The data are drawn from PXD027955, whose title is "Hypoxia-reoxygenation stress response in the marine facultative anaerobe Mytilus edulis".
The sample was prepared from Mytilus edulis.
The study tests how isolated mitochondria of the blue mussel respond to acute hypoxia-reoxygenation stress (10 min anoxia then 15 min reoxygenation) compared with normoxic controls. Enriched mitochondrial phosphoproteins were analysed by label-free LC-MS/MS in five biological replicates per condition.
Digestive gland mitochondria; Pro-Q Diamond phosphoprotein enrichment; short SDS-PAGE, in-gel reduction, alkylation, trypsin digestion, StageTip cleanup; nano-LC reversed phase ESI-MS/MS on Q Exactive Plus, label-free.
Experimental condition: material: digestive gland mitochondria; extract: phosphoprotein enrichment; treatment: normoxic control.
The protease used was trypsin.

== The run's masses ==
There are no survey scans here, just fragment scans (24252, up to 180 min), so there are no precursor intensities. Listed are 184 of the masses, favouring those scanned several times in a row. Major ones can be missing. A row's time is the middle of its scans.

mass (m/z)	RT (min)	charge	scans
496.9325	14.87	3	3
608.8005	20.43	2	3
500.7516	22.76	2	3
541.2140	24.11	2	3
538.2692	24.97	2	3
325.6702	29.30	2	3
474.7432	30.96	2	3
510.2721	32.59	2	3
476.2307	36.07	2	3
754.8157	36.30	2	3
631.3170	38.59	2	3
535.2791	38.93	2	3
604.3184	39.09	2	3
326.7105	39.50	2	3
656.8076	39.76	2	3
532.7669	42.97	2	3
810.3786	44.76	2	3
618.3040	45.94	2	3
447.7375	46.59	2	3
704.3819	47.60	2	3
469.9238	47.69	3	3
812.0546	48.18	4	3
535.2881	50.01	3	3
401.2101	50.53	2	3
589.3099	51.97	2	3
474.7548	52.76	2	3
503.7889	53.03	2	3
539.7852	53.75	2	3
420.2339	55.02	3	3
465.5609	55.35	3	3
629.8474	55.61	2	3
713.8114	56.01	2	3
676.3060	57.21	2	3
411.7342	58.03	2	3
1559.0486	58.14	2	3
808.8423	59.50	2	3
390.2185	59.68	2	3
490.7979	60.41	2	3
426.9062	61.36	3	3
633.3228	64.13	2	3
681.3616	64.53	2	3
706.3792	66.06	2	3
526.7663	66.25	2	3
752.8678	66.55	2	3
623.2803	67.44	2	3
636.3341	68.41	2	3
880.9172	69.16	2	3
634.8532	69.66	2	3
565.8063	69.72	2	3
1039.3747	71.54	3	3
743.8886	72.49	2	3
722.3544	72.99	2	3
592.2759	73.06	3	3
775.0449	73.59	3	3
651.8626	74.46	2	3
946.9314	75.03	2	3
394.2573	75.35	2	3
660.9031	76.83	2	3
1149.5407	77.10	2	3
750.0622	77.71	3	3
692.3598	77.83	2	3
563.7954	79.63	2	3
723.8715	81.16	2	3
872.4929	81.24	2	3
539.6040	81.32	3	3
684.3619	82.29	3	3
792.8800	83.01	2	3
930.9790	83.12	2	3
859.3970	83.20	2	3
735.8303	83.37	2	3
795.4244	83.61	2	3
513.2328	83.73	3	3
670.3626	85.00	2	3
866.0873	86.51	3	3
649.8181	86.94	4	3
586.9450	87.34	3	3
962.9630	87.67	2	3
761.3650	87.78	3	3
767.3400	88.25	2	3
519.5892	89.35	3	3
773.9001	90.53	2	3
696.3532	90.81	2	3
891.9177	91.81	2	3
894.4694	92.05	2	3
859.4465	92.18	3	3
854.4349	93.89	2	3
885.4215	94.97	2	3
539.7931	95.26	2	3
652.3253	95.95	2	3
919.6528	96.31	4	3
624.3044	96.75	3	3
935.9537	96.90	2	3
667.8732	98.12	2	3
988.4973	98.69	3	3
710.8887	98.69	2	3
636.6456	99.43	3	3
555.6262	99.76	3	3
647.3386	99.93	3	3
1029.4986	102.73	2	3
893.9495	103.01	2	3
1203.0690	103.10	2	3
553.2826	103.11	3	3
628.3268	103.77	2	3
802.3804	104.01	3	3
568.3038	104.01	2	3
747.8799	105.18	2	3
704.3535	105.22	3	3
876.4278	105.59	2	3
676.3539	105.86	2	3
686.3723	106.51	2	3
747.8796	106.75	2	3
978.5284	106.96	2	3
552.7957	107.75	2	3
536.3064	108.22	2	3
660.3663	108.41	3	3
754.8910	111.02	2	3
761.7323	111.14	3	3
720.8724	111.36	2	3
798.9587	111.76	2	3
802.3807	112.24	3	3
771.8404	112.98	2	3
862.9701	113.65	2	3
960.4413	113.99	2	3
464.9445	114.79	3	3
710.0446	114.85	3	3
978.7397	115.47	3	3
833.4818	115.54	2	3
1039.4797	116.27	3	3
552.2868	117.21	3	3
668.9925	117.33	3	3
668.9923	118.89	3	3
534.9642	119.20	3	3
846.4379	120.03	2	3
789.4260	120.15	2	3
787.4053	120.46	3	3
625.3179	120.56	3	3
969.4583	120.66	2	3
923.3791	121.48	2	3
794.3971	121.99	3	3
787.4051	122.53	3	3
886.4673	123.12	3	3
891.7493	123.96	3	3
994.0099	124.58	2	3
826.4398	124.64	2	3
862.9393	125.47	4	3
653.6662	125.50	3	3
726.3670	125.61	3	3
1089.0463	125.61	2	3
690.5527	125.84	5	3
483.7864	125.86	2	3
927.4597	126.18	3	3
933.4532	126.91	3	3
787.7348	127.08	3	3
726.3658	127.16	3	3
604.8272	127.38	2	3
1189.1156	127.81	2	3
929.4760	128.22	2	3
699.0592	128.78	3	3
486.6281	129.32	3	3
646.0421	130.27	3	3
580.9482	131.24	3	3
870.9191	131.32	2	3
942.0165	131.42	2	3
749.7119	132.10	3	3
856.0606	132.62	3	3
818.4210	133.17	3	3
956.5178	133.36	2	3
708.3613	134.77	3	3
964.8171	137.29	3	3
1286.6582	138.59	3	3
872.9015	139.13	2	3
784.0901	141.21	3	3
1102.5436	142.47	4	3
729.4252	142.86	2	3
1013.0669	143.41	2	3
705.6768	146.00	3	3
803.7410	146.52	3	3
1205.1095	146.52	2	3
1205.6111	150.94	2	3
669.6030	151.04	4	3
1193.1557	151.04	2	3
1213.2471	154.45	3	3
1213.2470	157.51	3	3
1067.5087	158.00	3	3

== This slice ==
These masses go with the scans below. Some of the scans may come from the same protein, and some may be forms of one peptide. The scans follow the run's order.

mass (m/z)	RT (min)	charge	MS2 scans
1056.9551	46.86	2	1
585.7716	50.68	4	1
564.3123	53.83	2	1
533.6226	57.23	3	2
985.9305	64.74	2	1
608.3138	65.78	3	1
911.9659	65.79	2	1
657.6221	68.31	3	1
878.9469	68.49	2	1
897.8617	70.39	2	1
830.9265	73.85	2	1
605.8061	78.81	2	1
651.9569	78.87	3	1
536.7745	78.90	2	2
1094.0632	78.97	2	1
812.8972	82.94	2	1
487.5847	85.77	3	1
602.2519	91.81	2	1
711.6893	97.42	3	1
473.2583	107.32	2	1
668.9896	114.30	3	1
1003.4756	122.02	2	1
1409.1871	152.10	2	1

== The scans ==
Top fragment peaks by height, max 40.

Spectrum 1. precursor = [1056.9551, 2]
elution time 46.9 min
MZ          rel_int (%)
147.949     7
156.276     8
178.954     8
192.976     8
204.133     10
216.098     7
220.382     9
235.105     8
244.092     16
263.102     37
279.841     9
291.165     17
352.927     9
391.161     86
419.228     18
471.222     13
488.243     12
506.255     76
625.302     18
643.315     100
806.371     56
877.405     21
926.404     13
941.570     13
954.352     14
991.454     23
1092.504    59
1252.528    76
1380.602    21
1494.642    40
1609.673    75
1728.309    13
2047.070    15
Labelled peaks: y2 (204.133), internal-TN (216.098), a2 (235.105), internal-DQ (244.092), b2 (263.102), y3 (291.165), b3 (391.161), y4 (419.228), y5-H2O (488.243), y5 (506.255), y6-H2O (625.302), y6 (643.315), y7 (806.371), y8 (877.405), y9 (991.454), y10 (1092.504), y11 (1252.528), y12 (1380.602), y13 (1494.642), y14 (1609.673)
Candidates:
* FDQIDNQC[Carbamidomethyl]TNAYHSQSGK	0.99
From: H5p (J9QWJ4)

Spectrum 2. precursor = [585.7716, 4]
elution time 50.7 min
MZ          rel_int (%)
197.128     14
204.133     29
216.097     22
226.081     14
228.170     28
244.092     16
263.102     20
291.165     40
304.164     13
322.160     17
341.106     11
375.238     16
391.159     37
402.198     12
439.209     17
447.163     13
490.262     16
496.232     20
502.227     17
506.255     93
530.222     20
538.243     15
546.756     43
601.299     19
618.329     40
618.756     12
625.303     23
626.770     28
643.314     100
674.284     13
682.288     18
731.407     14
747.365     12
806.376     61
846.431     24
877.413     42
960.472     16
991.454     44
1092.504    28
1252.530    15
Against scan 1, the neutral mass is about 227.16 Da heavier. Shared peaks include scan 1's y3, y5, y6, y7, y8, y9, y10 and y11. Shifted by that mass: that scan's b2 to 490.262 (b4 here).
Labelled peaks: y2 (204.133), internal-TN (216.097), b2 (228.170), internal-DQ (244.092), internal-FD (263.102), y3 (291.165), y6++ (322.160), b3 (375.238), internal-FDQ (391.159), y4-NH3 (402.198), y8++ (439.209), internal-C[Carbamidomethyl]TNA (447.163), b4 (490.262), y9++ (496.232), y5 (506.255), y10-NH3++ (538.243), y10++ (546.756), b5-NH3 (601.299), y6-H2O (625.303), y11++ (626.770), y6 (643.314), y12-NH3++ (682.288), b6 (731.407), y7 (806.376), b7 (846.431), y8 (877.413), b8 (960.472), y9 (991.454), y10 (1092.504), y11 (1252.530)
Candidates:
* VKFDQIDNQC[Carbamidomethyl]TNAYHSQSGK	0.99
From: H5p (J9QWJ4)

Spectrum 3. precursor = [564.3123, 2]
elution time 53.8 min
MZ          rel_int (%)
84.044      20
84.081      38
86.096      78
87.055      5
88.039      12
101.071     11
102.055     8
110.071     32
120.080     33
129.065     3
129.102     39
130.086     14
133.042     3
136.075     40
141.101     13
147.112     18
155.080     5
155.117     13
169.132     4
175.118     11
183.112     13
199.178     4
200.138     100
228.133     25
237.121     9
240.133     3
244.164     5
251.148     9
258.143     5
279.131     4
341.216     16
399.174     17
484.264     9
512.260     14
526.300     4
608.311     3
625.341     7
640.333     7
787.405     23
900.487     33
Labelled peaks: E-H2O immonium (84.044), K-NH3 immonium (84.081), L/I immonium (86.096), a1 (87.055), E immonium (102.055), H immonium (110.071), F immonium (120.080), y1-H2O (129.102), y1-NH3 (130.086), y1 (147.112), a2 (200.138), b2 (228.133), internal-HI (251.148), y2-H2O (258.143), b3 (341.216), internal-FNH (399.174), internal-IFNH (512.260), y4 (526.300), y5 (640.333), y6 (787.405), y7 (900.487)
Candidates:
* NIIFNHIEK	0.99
From: VAV (MEDL_67046, A0A8S3VDH0)

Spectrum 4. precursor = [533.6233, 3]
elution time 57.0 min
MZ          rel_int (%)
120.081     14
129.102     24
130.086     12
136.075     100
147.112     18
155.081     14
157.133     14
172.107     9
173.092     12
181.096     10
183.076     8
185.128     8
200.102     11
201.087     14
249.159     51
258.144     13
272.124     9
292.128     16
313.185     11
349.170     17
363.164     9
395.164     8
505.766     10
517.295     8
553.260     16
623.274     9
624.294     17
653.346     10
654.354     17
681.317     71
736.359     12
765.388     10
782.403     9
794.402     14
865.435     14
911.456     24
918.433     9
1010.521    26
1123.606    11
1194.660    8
Labelled peaks: y1-H2O (129.102), y1-NH3 (130.086), Y immonium (136.075), y1 (147.112), internal-AI-CO (157.133), internal-QA-CO (172.107), internal-AI (185.128), internal-QA (200.102), a2 (249.159), y2-NH3 (258.144), internal-YQ (292.128), internal-QAI (313.185), internal-YQA (363.164), internal-EQH (395.164), y8++ (505.766), y4 (517.295), y11-NH3++ (653.346), y5 (654.354), y6-NH3 (765.388), y7 (911.456), y8 (1010.521), y9 (1123.606)
Candidates:
* LYQAIVEQHEIQK	0.99
From: H5p (J9QWJ4)

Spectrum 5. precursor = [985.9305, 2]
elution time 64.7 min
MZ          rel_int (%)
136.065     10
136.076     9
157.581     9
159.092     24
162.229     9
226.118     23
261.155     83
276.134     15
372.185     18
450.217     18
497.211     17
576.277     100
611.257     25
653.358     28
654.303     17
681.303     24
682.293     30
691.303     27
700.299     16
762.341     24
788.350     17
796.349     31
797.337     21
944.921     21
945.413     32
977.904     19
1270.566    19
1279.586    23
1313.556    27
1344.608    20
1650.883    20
Labelled peaks: W immonium (159.092), y2 (261.155), b2 (276.134), y3-H2O (372.185), b4-NH3 (497.211), y4 (576.277), b5-NH3 (611.257), b6-H2O (681.303), b6-NH3 (682.293), y5 (691.303), y6 (762.341), y13++ (797.337)
Candidates:
* QFTHNANFM[Oxidation]TADWENK picked at isotope +1	0.90
From: H5p (J9QWJ4)

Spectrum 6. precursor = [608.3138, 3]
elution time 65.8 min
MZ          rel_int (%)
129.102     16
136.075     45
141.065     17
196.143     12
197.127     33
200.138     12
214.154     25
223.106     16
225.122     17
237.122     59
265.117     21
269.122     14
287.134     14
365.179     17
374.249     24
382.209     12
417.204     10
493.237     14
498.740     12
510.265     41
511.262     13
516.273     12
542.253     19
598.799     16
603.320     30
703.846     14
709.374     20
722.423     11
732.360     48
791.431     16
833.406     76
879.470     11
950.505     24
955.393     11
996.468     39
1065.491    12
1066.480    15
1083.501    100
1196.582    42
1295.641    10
Labelled peaks: y1-H2O (129.102), Y immonium (136.075), y2-H2O (200.138), a2 (214.154), b2-NH3 (225.122), internal-YT-CO (237.122), internal-YT (265.117), internal-GTQ-H2O (269.122), internal-GTQ (287.134), y3 (374.249), b4-H2O (382.209), y7++ (417.204), y8++ (498.740), b5-H2O (510.265), y9++ (542.253), y10++ (598.799), y5 (603.320), y12-NH3++ (703.846), b7-H2O (722.423), y6 (732.360), y7 (833.406), y8 (996.468), y9-H2O (1065.491), y9-NH3 (1066.480), y9 (1083.501), y10 (1196.582), y11 (1295.641)
Candidates:
* QLGTQVLSYTENDRAK	0.99
From: H5p (J9QWJ4)

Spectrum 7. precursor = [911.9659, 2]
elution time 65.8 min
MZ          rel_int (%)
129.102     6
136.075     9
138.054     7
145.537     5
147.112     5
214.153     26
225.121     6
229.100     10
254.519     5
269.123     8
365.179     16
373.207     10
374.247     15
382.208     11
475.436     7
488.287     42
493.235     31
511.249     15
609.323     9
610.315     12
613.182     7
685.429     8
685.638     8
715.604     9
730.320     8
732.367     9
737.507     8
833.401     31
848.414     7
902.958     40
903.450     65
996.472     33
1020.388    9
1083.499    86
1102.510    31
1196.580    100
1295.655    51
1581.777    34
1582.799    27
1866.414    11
Same neutral mass as scan 6, at another charge and at about the same time. Recurring here: scan 6's y3, y6, y7, y8, y9, y10 and y11.
Labelled peaks: y1-H2O (129.102), Y immonium (136.075), y1 (147.112), a2 (214.153), b2-NH3 (225.121), y3 (374.247), b4-H2O (382.208), b5-NH3 (511.249), b6-H2O (609.323), b6-NH3 (610.315), y6 (732.367), y7 (833.401), p-H2O++ (902.958), p-NH3++ (903.450), y8 (996.472), y9 (1083.499), y10 (1196.580), y11 (1295.655), y14 (1581.777)
Candidates:
* QLGTQVLSYTENDRAK	0.99
From: H5p (J9QWJ4)

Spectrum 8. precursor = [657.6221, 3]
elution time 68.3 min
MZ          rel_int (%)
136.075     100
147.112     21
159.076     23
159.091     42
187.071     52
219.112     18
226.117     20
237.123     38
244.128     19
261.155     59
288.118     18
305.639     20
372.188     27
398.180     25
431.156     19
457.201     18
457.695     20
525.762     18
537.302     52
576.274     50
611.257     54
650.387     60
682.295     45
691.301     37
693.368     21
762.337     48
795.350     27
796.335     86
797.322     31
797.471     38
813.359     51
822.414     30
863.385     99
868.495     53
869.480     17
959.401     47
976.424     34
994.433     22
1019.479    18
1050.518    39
Labelled peaks: y1 (147.112), internal-AD-CO (159.076), W immonium (159.091), internal-AD (187.071), y2-NH3 (244.128), y2 (261.155), internal-TAD (288.118), b5-H2O++ (305.639), y3-H2O (372.188), b7-H2O++ (398.180), internal-DWE (431.156), y4 (576.274), b5-NH3 (611.257), b6-NH3 (682.295), y5 (691.301), y6 (762.337), b7-H2O (795.350), b7-NH3 (796.335), b7 (813.359), y7 (863.385)
Candidates:
* QFTHNANFM[Oxidation]TADWENK picked at isotope +1	0.90
From: H5p (J9QWJ4)

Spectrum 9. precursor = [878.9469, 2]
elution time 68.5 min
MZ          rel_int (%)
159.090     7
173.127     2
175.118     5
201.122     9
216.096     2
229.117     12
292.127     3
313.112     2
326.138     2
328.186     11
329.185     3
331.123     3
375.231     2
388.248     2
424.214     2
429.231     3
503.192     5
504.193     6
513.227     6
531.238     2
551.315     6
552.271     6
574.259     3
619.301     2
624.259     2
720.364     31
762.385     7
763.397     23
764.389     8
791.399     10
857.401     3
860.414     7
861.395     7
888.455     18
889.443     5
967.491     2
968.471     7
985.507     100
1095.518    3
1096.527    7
Labelled peaks: a2 (173.127), b2 (201.122), internal-NT (216.096), internal-LD (229.117), internal-DNT-H2O (313.112), internal-DNT (331.123), y3 (424.214), b4 (429.231), y5 (552.271), internal-PAGANY (574.259), y7 (720.364), y8 (791.399), y9 (888.455), y10-NH3 (968.471), y10 (985.507), y11-NH3 (1096.527)
Candidates:
* LSLDNTQPPAPAGANYK	0.99
From: VAV (MEDL_67046, A0A8S3VDH0)

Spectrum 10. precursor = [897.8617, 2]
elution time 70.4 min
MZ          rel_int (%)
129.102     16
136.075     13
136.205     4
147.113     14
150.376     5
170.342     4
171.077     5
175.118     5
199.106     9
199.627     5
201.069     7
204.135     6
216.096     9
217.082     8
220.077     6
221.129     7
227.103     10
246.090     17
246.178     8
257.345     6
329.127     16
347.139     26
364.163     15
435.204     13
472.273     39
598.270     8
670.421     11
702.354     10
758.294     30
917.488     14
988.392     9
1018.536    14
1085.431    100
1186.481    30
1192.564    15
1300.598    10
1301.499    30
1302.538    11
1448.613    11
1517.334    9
Labelled peaks: y1-H2O (129.102), Y immonium (136.075), y1 (147.113), internal-TP (199.106), y2 (204.135), internal-NT (216.096), internal-DT (217.082), b2 (246.090), b3-H2O (329.127), b3 (347.139), y3 (364.163), y4 (435.204), y5 (598.270), y6 (758.294), y8 (988.392), y9 (1085.431), y10 (1186.481), y11 (1301.499)
Candidates:
* MNTFDTPTEC[Carbamidomethyl]YAC[Carbamidomethyl]GK	0.99
From: VAV (MEDL_67046, A0A8S3VDH0)

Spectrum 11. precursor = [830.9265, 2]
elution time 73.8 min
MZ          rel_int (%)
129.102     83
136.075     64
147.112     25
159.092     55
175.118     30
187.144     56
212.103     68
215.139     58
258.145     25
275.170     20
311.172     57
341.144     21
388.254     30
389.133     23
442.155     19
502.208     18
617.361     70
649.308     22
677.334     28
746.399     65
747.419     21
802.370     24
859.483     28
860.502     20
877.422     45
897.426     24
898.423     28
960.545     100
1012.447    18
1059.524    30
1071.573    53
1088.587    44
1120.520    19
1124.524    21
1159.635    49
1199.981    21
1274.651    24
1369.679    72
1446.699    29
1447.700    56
Labelled peaks: y1-H2O (129.102), y1 (147.112), a2 (187.144), b2 (215.139), y2-NH3 (258.145), y2 (275.170), y3 (388.254), b5 (502.208), y5 (617.361), y6 (746.399), y7 (859.483), b9-H2O (897.426), b9-NH3 (898.423), y8 (960.545), y9-NH3 (1071.573), y9 (1088.587), y10 (1159.635), y11 (1274.651), y13 (1446.699)
Candidates:
* ITGDDAQTLETQIQK	0.99
From: Uncharacterized protein (MEDL_42740, A0A8S3T8H3)

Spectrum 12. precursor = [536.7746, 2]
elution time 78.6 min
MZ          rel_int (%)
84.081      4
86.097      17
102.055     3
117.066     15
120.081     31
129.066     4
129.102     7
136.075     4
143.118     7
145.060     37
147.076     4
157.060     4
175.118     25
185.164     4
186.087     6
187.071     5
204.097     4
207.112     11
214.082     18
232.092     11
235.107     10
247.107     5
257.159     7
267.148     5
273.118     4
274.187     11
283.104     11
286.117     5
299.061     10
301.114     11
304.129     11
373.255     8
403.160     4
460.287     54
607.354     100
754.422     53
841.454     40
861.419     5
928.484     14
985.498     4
Labelled peaks: a2 (117.066), F immonium (120.081), b2 (145.060), y1 (175.118), a3 (204.097), internal-SF-CO (207.112), b3-H2O (214.082), b3 (232.092), internal-SF (235.107), y2-NH3 (257.159), y2 (274.187), b4-H2O (301.114), y3 (373.255), y4 (460.287), y5 (607.354), y6 (754.422), y7 (841.454), y8 (928.484), y9 (985.498)
Candidates:
* SGSSFFSVVR	0.99
From: H5p (J9QWJ4)

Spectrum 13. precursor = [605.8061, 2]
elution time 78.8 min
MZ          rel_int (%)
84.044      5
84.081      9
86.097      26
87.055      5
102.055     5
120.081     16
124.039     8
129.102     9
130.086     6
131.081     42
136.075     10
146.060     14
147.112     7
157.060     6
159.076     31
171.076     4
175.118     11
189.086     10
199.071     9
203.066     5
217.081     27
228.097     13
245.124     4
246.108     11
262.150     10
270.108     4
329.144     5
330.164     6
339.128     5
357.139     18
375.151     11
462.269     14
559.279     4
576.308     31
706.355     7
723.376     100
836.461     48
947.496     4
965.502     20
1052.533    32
Labelled peaks: E-H2O immonium (84.044), L/I immonium (86.097), N immonium (87.055), E immonium (102.055), F immonium (120.081), a2 (131.081), b2 (159.076), y1 (175.118), internal-SE-CO (189.086), internal-SE-H2O (199.071), internal-SE (217.081), b3-H2O (228.097), y2-NH3 (245.124), b3 (246.108), y2 (262.150), internal-SEI (330.164), b4-H2O (357.139), b4 (375.151), y4 (462.269), y5-NH3 (559.279), y5 (576.308), y6-NH3 (706.355), y6 (723.376), y7 (836.461), y8-H2O (947.496), y8 (965.502), y9 (1052.533)
Candidates:
* SASEIFNSISR	0.99
From: H5p (J9QWJ4)

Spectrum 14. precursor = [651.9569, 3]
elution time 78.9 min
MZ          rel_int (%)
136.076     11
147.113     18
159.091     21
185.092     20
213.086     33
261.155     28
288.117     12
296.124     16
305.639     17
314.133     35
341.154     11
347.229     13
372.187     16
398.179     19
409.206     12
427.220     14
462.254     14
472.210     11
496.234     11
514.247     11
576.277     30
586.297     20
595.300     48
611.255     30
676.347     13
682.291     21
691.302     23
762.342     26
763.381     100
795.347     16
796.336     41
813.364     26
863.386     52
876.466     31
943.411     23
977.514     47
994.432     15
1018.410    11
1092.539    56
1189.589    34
Labelled peaks: y1 (147.113), W immonium (159.091), y2 (261.155), internal-TAD (288.117), b5-H2O++ (305.639), b6-H2O++ (341.154), y3-H2O (372.187), b7-H2O++ (398.179), b8-NH3++ (472.210), b4-H2O (496.234), b4 (514.247), y4 (576.277), b5-NH3 (611.255), b6-NH3 (682.291), y5 (691.302), y6 (762.342), b7-H2O (795.347), b7-NH3 (796.336), b7 (813.364), y7 (863.386), b8-NH3 (943.411), y8 (994.432)
Candidates:
* QFTHNANFMTADWENK	0.99
From: H5p (J9QWJ4)

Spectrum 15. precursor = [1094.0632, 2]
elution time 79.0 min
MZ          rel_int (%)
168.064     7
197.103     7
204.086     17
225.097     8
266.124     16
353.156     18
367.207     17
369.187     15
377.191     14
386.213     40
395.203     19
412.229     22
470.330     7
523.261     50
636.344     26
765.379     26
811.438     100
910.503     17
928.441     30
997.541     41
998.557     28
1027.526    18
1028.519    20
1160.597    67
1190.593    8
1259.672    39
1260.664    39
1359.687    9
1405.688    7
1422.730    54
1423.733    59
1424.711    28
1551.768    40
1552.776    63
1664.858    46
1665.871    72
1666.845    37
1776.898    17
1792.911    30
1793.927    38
Labelled peaks: internal-SH-CO (197.103), internal-SH (225.097), internal-HQ (266.124), internal-SHQ (353.156), a4 (367.207), y3-NH3 (369.187), b4-H2O (377.191), y3 (386.213), b4 (395.203), b5 (523.261), b6 (636.344), b7 (765.379), y8 (811.438), y9 (910.503), b8 (928.441), y10 (997.541), b9 (1027.526), y11 (1160.597), b10 (1190.593), y12 (1259.672), y12 M+1 (1260.664), y13-NH3 (1405.688), y13 (1422.730), y13 M+1 (1423.733), y14 (1551.768), y14 M+1 (1552.776), y15 (1664.858), y15 M+1 (1665.871), y16 (1792.911), y16 M+1 (1793.927)
Candidates:
* AVSHQLEYVYSVPSAAVPNR	0.99
From: H5p (J9QWJ4)

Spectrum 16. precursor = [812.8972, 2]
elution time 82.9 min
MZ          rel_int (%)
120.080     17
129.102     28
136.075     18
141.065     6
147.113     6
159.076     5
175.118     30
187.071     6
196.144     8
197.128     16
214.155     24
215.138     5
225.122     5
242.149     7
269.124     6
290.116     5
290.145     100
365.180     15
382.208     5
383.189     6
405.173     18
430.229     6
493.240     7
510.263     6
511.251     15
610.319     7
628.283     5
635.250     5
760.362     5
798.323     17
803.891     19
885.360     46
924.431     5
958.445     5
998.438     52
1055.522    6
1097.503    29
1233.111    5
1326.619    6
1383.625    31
Against scan 7, this peptide measures about 198.14 Da lighter. Moved by the same mass: scan 7's y8 to 798.323 (y6 here), y9 to 885.360 (y7 here), y10 to 998.438 (y8 here), y11 to 1097.503 (y9 here), y14 to 1383.625 (y12 here).
Labelled peaks: Y immonium (136.075), internal-GT-H2O (141.065), internal-GT (159.076), y1 (175.118), a2 (214.155), b2-NH3 (225.122), b2 (242.149), y2 (290.145), b4-H2O (382.208), b4-NH3 (383.189), y3 (405.173), b5-H2O (510.263), b5-NH3 (511.251), b6-NH3 (610.319), y6 (798.323), p-H2O++ (803.891), y7 (885.360), y8 (998.438), y9 (1097.503), y11 (1326.619), y12 (1383.625)
Candidates:
* QLGTQVLSYTEN[Deamidated]DR	0.99
From: H5p (J9QWJ4)

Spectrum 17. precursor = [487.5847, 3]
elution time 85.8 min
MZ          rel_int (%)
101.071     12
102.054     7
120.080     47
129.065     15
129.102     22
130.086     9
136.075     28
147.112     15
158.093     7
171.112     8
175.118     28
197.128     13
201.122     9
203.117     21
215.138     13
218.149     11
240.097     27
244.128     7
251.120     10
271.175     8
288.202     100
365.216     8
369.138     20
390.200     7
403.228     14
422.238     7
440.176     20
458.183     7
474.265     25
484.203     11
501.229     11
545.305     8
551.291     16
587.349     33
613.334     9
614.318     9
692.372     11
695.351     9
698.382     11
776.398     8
Labelled peaks: Q immonium (101.071), E immonium (102.054), F immonium (120.080), y1-H2O (129.102), y1-NH3 (130.086), Y immonium (136.075), y1 (147.112), y2-NH3 (201.122), y2 (218.149), b2 (244.128), b4++ (251.120), y3 (365.216), b4-NH3 (484.203), b4 (501.229), y5 (613.334), b5 (614.318), y6 (776.398)
Candidates:
* KDEQIAYTFFAK	0.99
From: VAV (MEDL_67046, A0A8S3VDH0)

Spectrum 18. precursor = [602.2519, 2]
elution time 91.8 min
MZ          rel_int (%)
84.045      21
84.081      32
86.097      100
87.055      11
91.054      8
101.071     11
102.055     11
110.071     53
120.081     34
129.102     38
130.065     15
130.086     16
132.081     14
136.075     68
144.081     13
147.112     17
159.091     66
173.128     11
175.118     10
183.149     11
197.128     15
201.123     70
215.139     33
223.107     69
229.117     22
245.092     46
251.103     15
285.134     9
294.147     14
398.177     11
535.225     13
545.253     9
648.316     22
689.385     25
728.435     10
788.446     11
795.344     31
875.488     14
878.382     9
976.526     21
Labelled peaks: L/I immonium (86.097), H immonium (110.071), F immonium (120.081), Y immonium (136.075), W immonium (159.091), a2 (223.107), b2 (251.103), internal-FH (285.134), b3 (398.177), b4 (535.225), internal-FHLM[Oxidation] (545.253), b5 (648.316), b6 (795.344), b7-CH4SO (878.382)
Candidates:
* SYFHLM[Oxidation]M[Oxidation]WG	0.99
From: H5p (J9QWJ4)
Another precursor seems to contribute: DLTSVTEQLAK (2+, m/z 602.83): y1 (147.112), b2 (229.117), y6 (689.385), y7 (788.446), y8 (875.488), y9 (976.526)

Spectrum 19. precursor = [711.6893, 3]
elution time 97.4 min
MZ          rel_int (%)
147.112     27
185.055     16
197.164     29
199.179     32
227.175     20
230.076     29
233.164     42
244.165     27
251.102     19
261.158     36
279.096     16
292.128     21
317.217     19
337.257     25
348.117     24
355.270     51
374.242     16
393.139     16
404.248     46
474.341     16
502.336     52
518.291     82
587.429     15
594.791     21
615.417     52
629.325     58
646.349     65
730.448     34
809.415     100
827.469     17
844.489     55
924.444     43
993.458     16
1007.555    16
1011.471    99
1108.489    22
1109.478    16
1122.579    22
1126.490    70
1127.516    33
Labelled peaks: y1 (147.112), internal-LI-CO (199.179), internal-LI (227.175), internal-DN (230.076), internal-IF-CO (233.164), internal-YD-CO (251.102), internal-IF (261.158), internal-YD (279.096), internal-YQ (292.128), y3 (317.217), b3-H2O (337.257), b3 (355.270), internal-LIF (374.242), internal-DNY (393.139), y4 (404.248), a4 (474.341), b4 (502.336), y5 (518.291), a5 (587.429), b5 (615.417), y6-NH3 (629.325), y6 (646.349), b6 (730.448), y7 (809.415), b7-NH3 (827.469), b7 (844.489), y8 (924.444), y9-H2O (993.458), b8 (1007.555), y9 (1011.471), y10-H2O (1108.489), y10-NH3 (1109.478), b9 (1122.579), y10 (1126.490)
Candidates:
* KLIFIDNYDSDYQNSGLK	0.50
* KIIFIDNYDSDYQNSGLK	0.50
From: H5p (J9QWJ4)

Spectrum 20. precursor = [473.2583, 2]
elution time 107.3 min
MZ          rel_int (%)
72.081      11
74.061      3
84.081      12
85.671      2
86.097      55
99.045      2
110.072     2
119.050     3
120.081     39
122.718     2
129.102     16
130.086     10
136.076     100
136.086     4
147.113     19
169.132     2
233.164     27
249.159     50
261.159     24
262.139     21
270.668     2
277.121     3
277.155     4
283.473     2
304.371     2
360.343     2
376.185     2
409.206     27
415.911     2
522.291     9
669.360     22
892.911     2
Labelled peaks: K-NH3 immonium (84.081), L/I immonium (86.097), F immonium (120.081), y1-H2O (129.102), y1-NH3 (130.086), Y immonium (136.076), y1 (147.113), internal-IF-CO (233.164), a2 (249.159), internal-IF (261.159), y2 (262.139), b2 (277.155), internal-LFD (376.185), y3 (409.206), y4 (522.291), y5 (669.360)
Candidates:
* YIFLFDK	0.99
From: VAV (MEDL_67046, A0A8S3VDH0)

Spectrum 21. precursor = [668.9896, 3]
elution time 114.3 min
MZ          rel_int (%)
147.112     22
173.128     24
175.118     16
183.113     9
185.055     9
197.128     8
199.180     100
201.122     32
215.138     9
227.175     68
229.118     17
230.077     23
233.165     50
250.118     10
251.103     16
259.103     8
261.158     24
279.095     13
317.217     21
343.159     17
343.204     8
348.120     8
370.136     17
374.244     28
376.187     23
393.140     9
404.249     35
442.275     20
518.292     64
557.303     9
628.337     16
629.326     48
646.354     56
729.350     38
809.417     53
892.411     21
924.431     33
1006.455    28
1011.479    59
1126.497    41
Labelled peaks: y1 (147.112), a2 (199.180), b2 (227.175), internal-ID (229.118), internal-DN (230.077), internal-IF-CO (233.165), internal-YD-CO (251.103), internal-NSG (259.103), internal-IF (261.158), internal-YD (279.095), y3 (317.217), internal-IDN (343.159), b3 (374.244), internal-FID (376.187), internal-DNY (393.140), y4 (404.249), y5 (518.292), y6-H2O (628.337), y6-NH3 (629.326), y6 (646.354), y7 (809.417), y8 (924.431), y9 (1011.479), y10 (1126.497)
Candidates:
* LIFIDNYDSDYQNSGLK	0.50
* IIFIDNYDSDYQNSGLK	0.50
From: H5p (J9QWJ4)
Another precursor seems to contribute: SLNTGIVTLVNYGDDVAPR (3+, m/z 668.68): y1 (175.118), b2 (201.122), y4 (442.275), y5 (557.303), y7 (729.350), y8 (892.411), y9 (1006.455)

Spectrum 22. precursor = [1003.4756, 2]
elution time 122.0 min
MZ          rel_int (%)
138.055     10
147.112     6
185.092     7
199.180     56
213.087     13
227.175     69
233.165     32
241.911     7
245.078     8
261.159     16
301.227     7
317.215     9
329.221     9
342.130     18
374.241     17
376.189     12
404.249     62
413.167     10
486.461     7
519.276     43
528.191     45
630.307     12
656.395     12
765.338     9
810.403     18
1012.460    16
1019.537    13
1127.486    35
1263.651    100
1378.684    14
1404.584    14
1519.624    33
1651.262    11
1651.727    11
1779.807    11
Labelled peaks: y1 (147.112), a2 (199.180), b2 (227.175), internal-IF-CO (233.165), internal-IF (261.159), y3 (317.215), b3 (374.241), internal-FID (376.189), y4 (404.249), y5 (519.276), y6-NH3 (630.307), y7 (810.403), y9 (1012.460), y10 (1127.486), y12 (1404.584), y13 (1519.624)
Candidates:
* LIFIDNYDSDYQN[Deamidated]SGLK	0.50
* IIFIDNYDSDYQN[Deamidated]SGLK	0.50
From: H5p (J9QWJ4)

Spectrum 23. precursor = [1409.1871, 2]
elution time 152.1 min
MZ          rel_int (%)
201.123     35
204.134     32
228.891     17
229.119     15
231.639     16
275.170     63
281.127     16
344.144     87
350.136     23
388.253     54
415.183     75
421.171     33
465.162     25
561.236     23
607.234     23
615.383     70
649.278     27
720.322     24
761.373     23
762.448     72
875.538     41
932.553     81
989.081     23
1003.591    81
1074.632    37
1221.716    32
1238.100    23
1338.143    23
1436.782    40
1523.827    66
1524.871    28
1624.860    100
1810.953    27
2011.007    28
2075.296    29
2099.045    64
Labelled peaks: a2 (201.123), y2 (204.134), b2 (229.119), y3 (275.170), b3 (344.144), internal-DAY (350.136), y4 (388.253), b4 (415.183), internal-DAYA (421.171), y6 (615.383), b6 (649.278), b7 (720.322), y7 (762.448), y8 (875.538), y9 (932.553), y10 (1003.591), y11 (1074.632), y12 (1221.716), y14 (1436.782), y15 (1523.827), y16 (1624.860), y20 (2011.007)
Candidates:
* DIDAYAASNSGQTSSQFAAGLFNLLAGK	0.99
From: H5p (J9QWJ4)

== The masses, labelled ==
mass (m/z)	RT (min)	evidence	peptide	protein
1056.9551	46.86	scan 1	FDQIDNQC[Carbamidomethyl]TNAYHSQSGK	H5p (J9QWJ4)
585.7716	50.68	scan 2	VKFDQIDNQC[Carbamidomethyl]TNAYHSQSGK	H5p (J9QWJ4)
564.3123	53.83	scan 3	NIIFNHIEK	VAV (A0A8S3VDH0)
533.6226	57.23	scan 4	LYQAIVEQHEIQK	H5p (J9QWJ4)
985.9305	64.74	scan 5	QFTHNANFM[Oxidation]TADWENK picked at isotope +1	H5p (J9QWJ4)
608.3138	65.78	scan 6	QLGTQVLSYTENDRAK	H5p (J9QWJ4)
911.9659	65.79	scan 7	QLGTQVLSYTENDRAK	H5p (J9QWJ4)
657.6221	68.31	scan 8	QFTHNANFM[Oxidation]TADWENK picked at isotope +1	H5p (J9QWJ4)
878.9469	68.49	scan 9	LSLDNTQPPAPAGANYK	VAV (A0A8S3VDH0)
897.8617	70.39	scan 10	MNTFDTPTEC[Carbamidomethyl]YAC[Carbamidomethyl]GK	VAV (A0A8S3VDH0)
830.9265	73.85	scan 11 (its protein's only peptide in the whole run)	ITGDDAQTLETQIQK	Uncharacterized protein (A0A8S3T8H3) (rests on one peptide)
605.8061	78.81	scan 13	SASEIFNSISR	H5p (J9QWJ4)
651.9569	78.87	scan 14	QFTHNANFMTADWENK	H5p (J9QWJ4)
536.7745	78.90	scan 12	SGSSFFSVVR	H5p (J9QWJ4)
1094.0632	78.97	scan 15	AVSHQLEYVYSVPSAAVPNR	H5p (J9QWJ4)
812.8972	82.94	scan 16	QLGTQVLSYTEN[Deamidated]DR	H5p (J9QWJ4)
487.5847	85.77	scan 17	KDEQIAYTFFAK	VAV (A0A8S3VDH0)
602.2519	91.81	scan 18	SYFHLM[Oxidation]M[Oxidation]WG	H5p (J9QWJ4)
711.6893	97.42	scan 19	KLIFIDNYDSDYQNSGLK (I or L uncertain)	H5p (J9QWJ4)
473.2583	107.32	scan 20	YIFLFDK	VAV (A0A8S3VDH0)
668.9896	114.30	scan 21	LIFIDNYDSDYQNSGLK (I or L uncertain)	H5p (J9QWJ4)
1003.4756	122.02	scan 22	LIFIDNYDSDYQN[Deamidated]SGLK (I or L uncertain)	H5p (J9QWJ4)
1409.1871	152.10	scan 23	DIDAYAASNSGQTSSQFAAGLFNLLAGK	H5p (J9QWJ4)

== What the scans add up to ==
- Scans 1, 2, 4, 5, 6, 7, 8, 12, 13, 14, 15, 16, 18, 19, 21, 22 and 23: 13 peptides of H5p (J9QWJ4). These scans cover residues 49-115, 142-157, 163-210, 291-311 and 331-339 of its 357 residues.
- Scans 3, 9, 10, 17 and 20: 5 peptides of VAV (MEDL_67046, A0A8S3VDH0). These scans cover residues 247-255, 440-446, 503-514 and 528-559 of its 897 residues.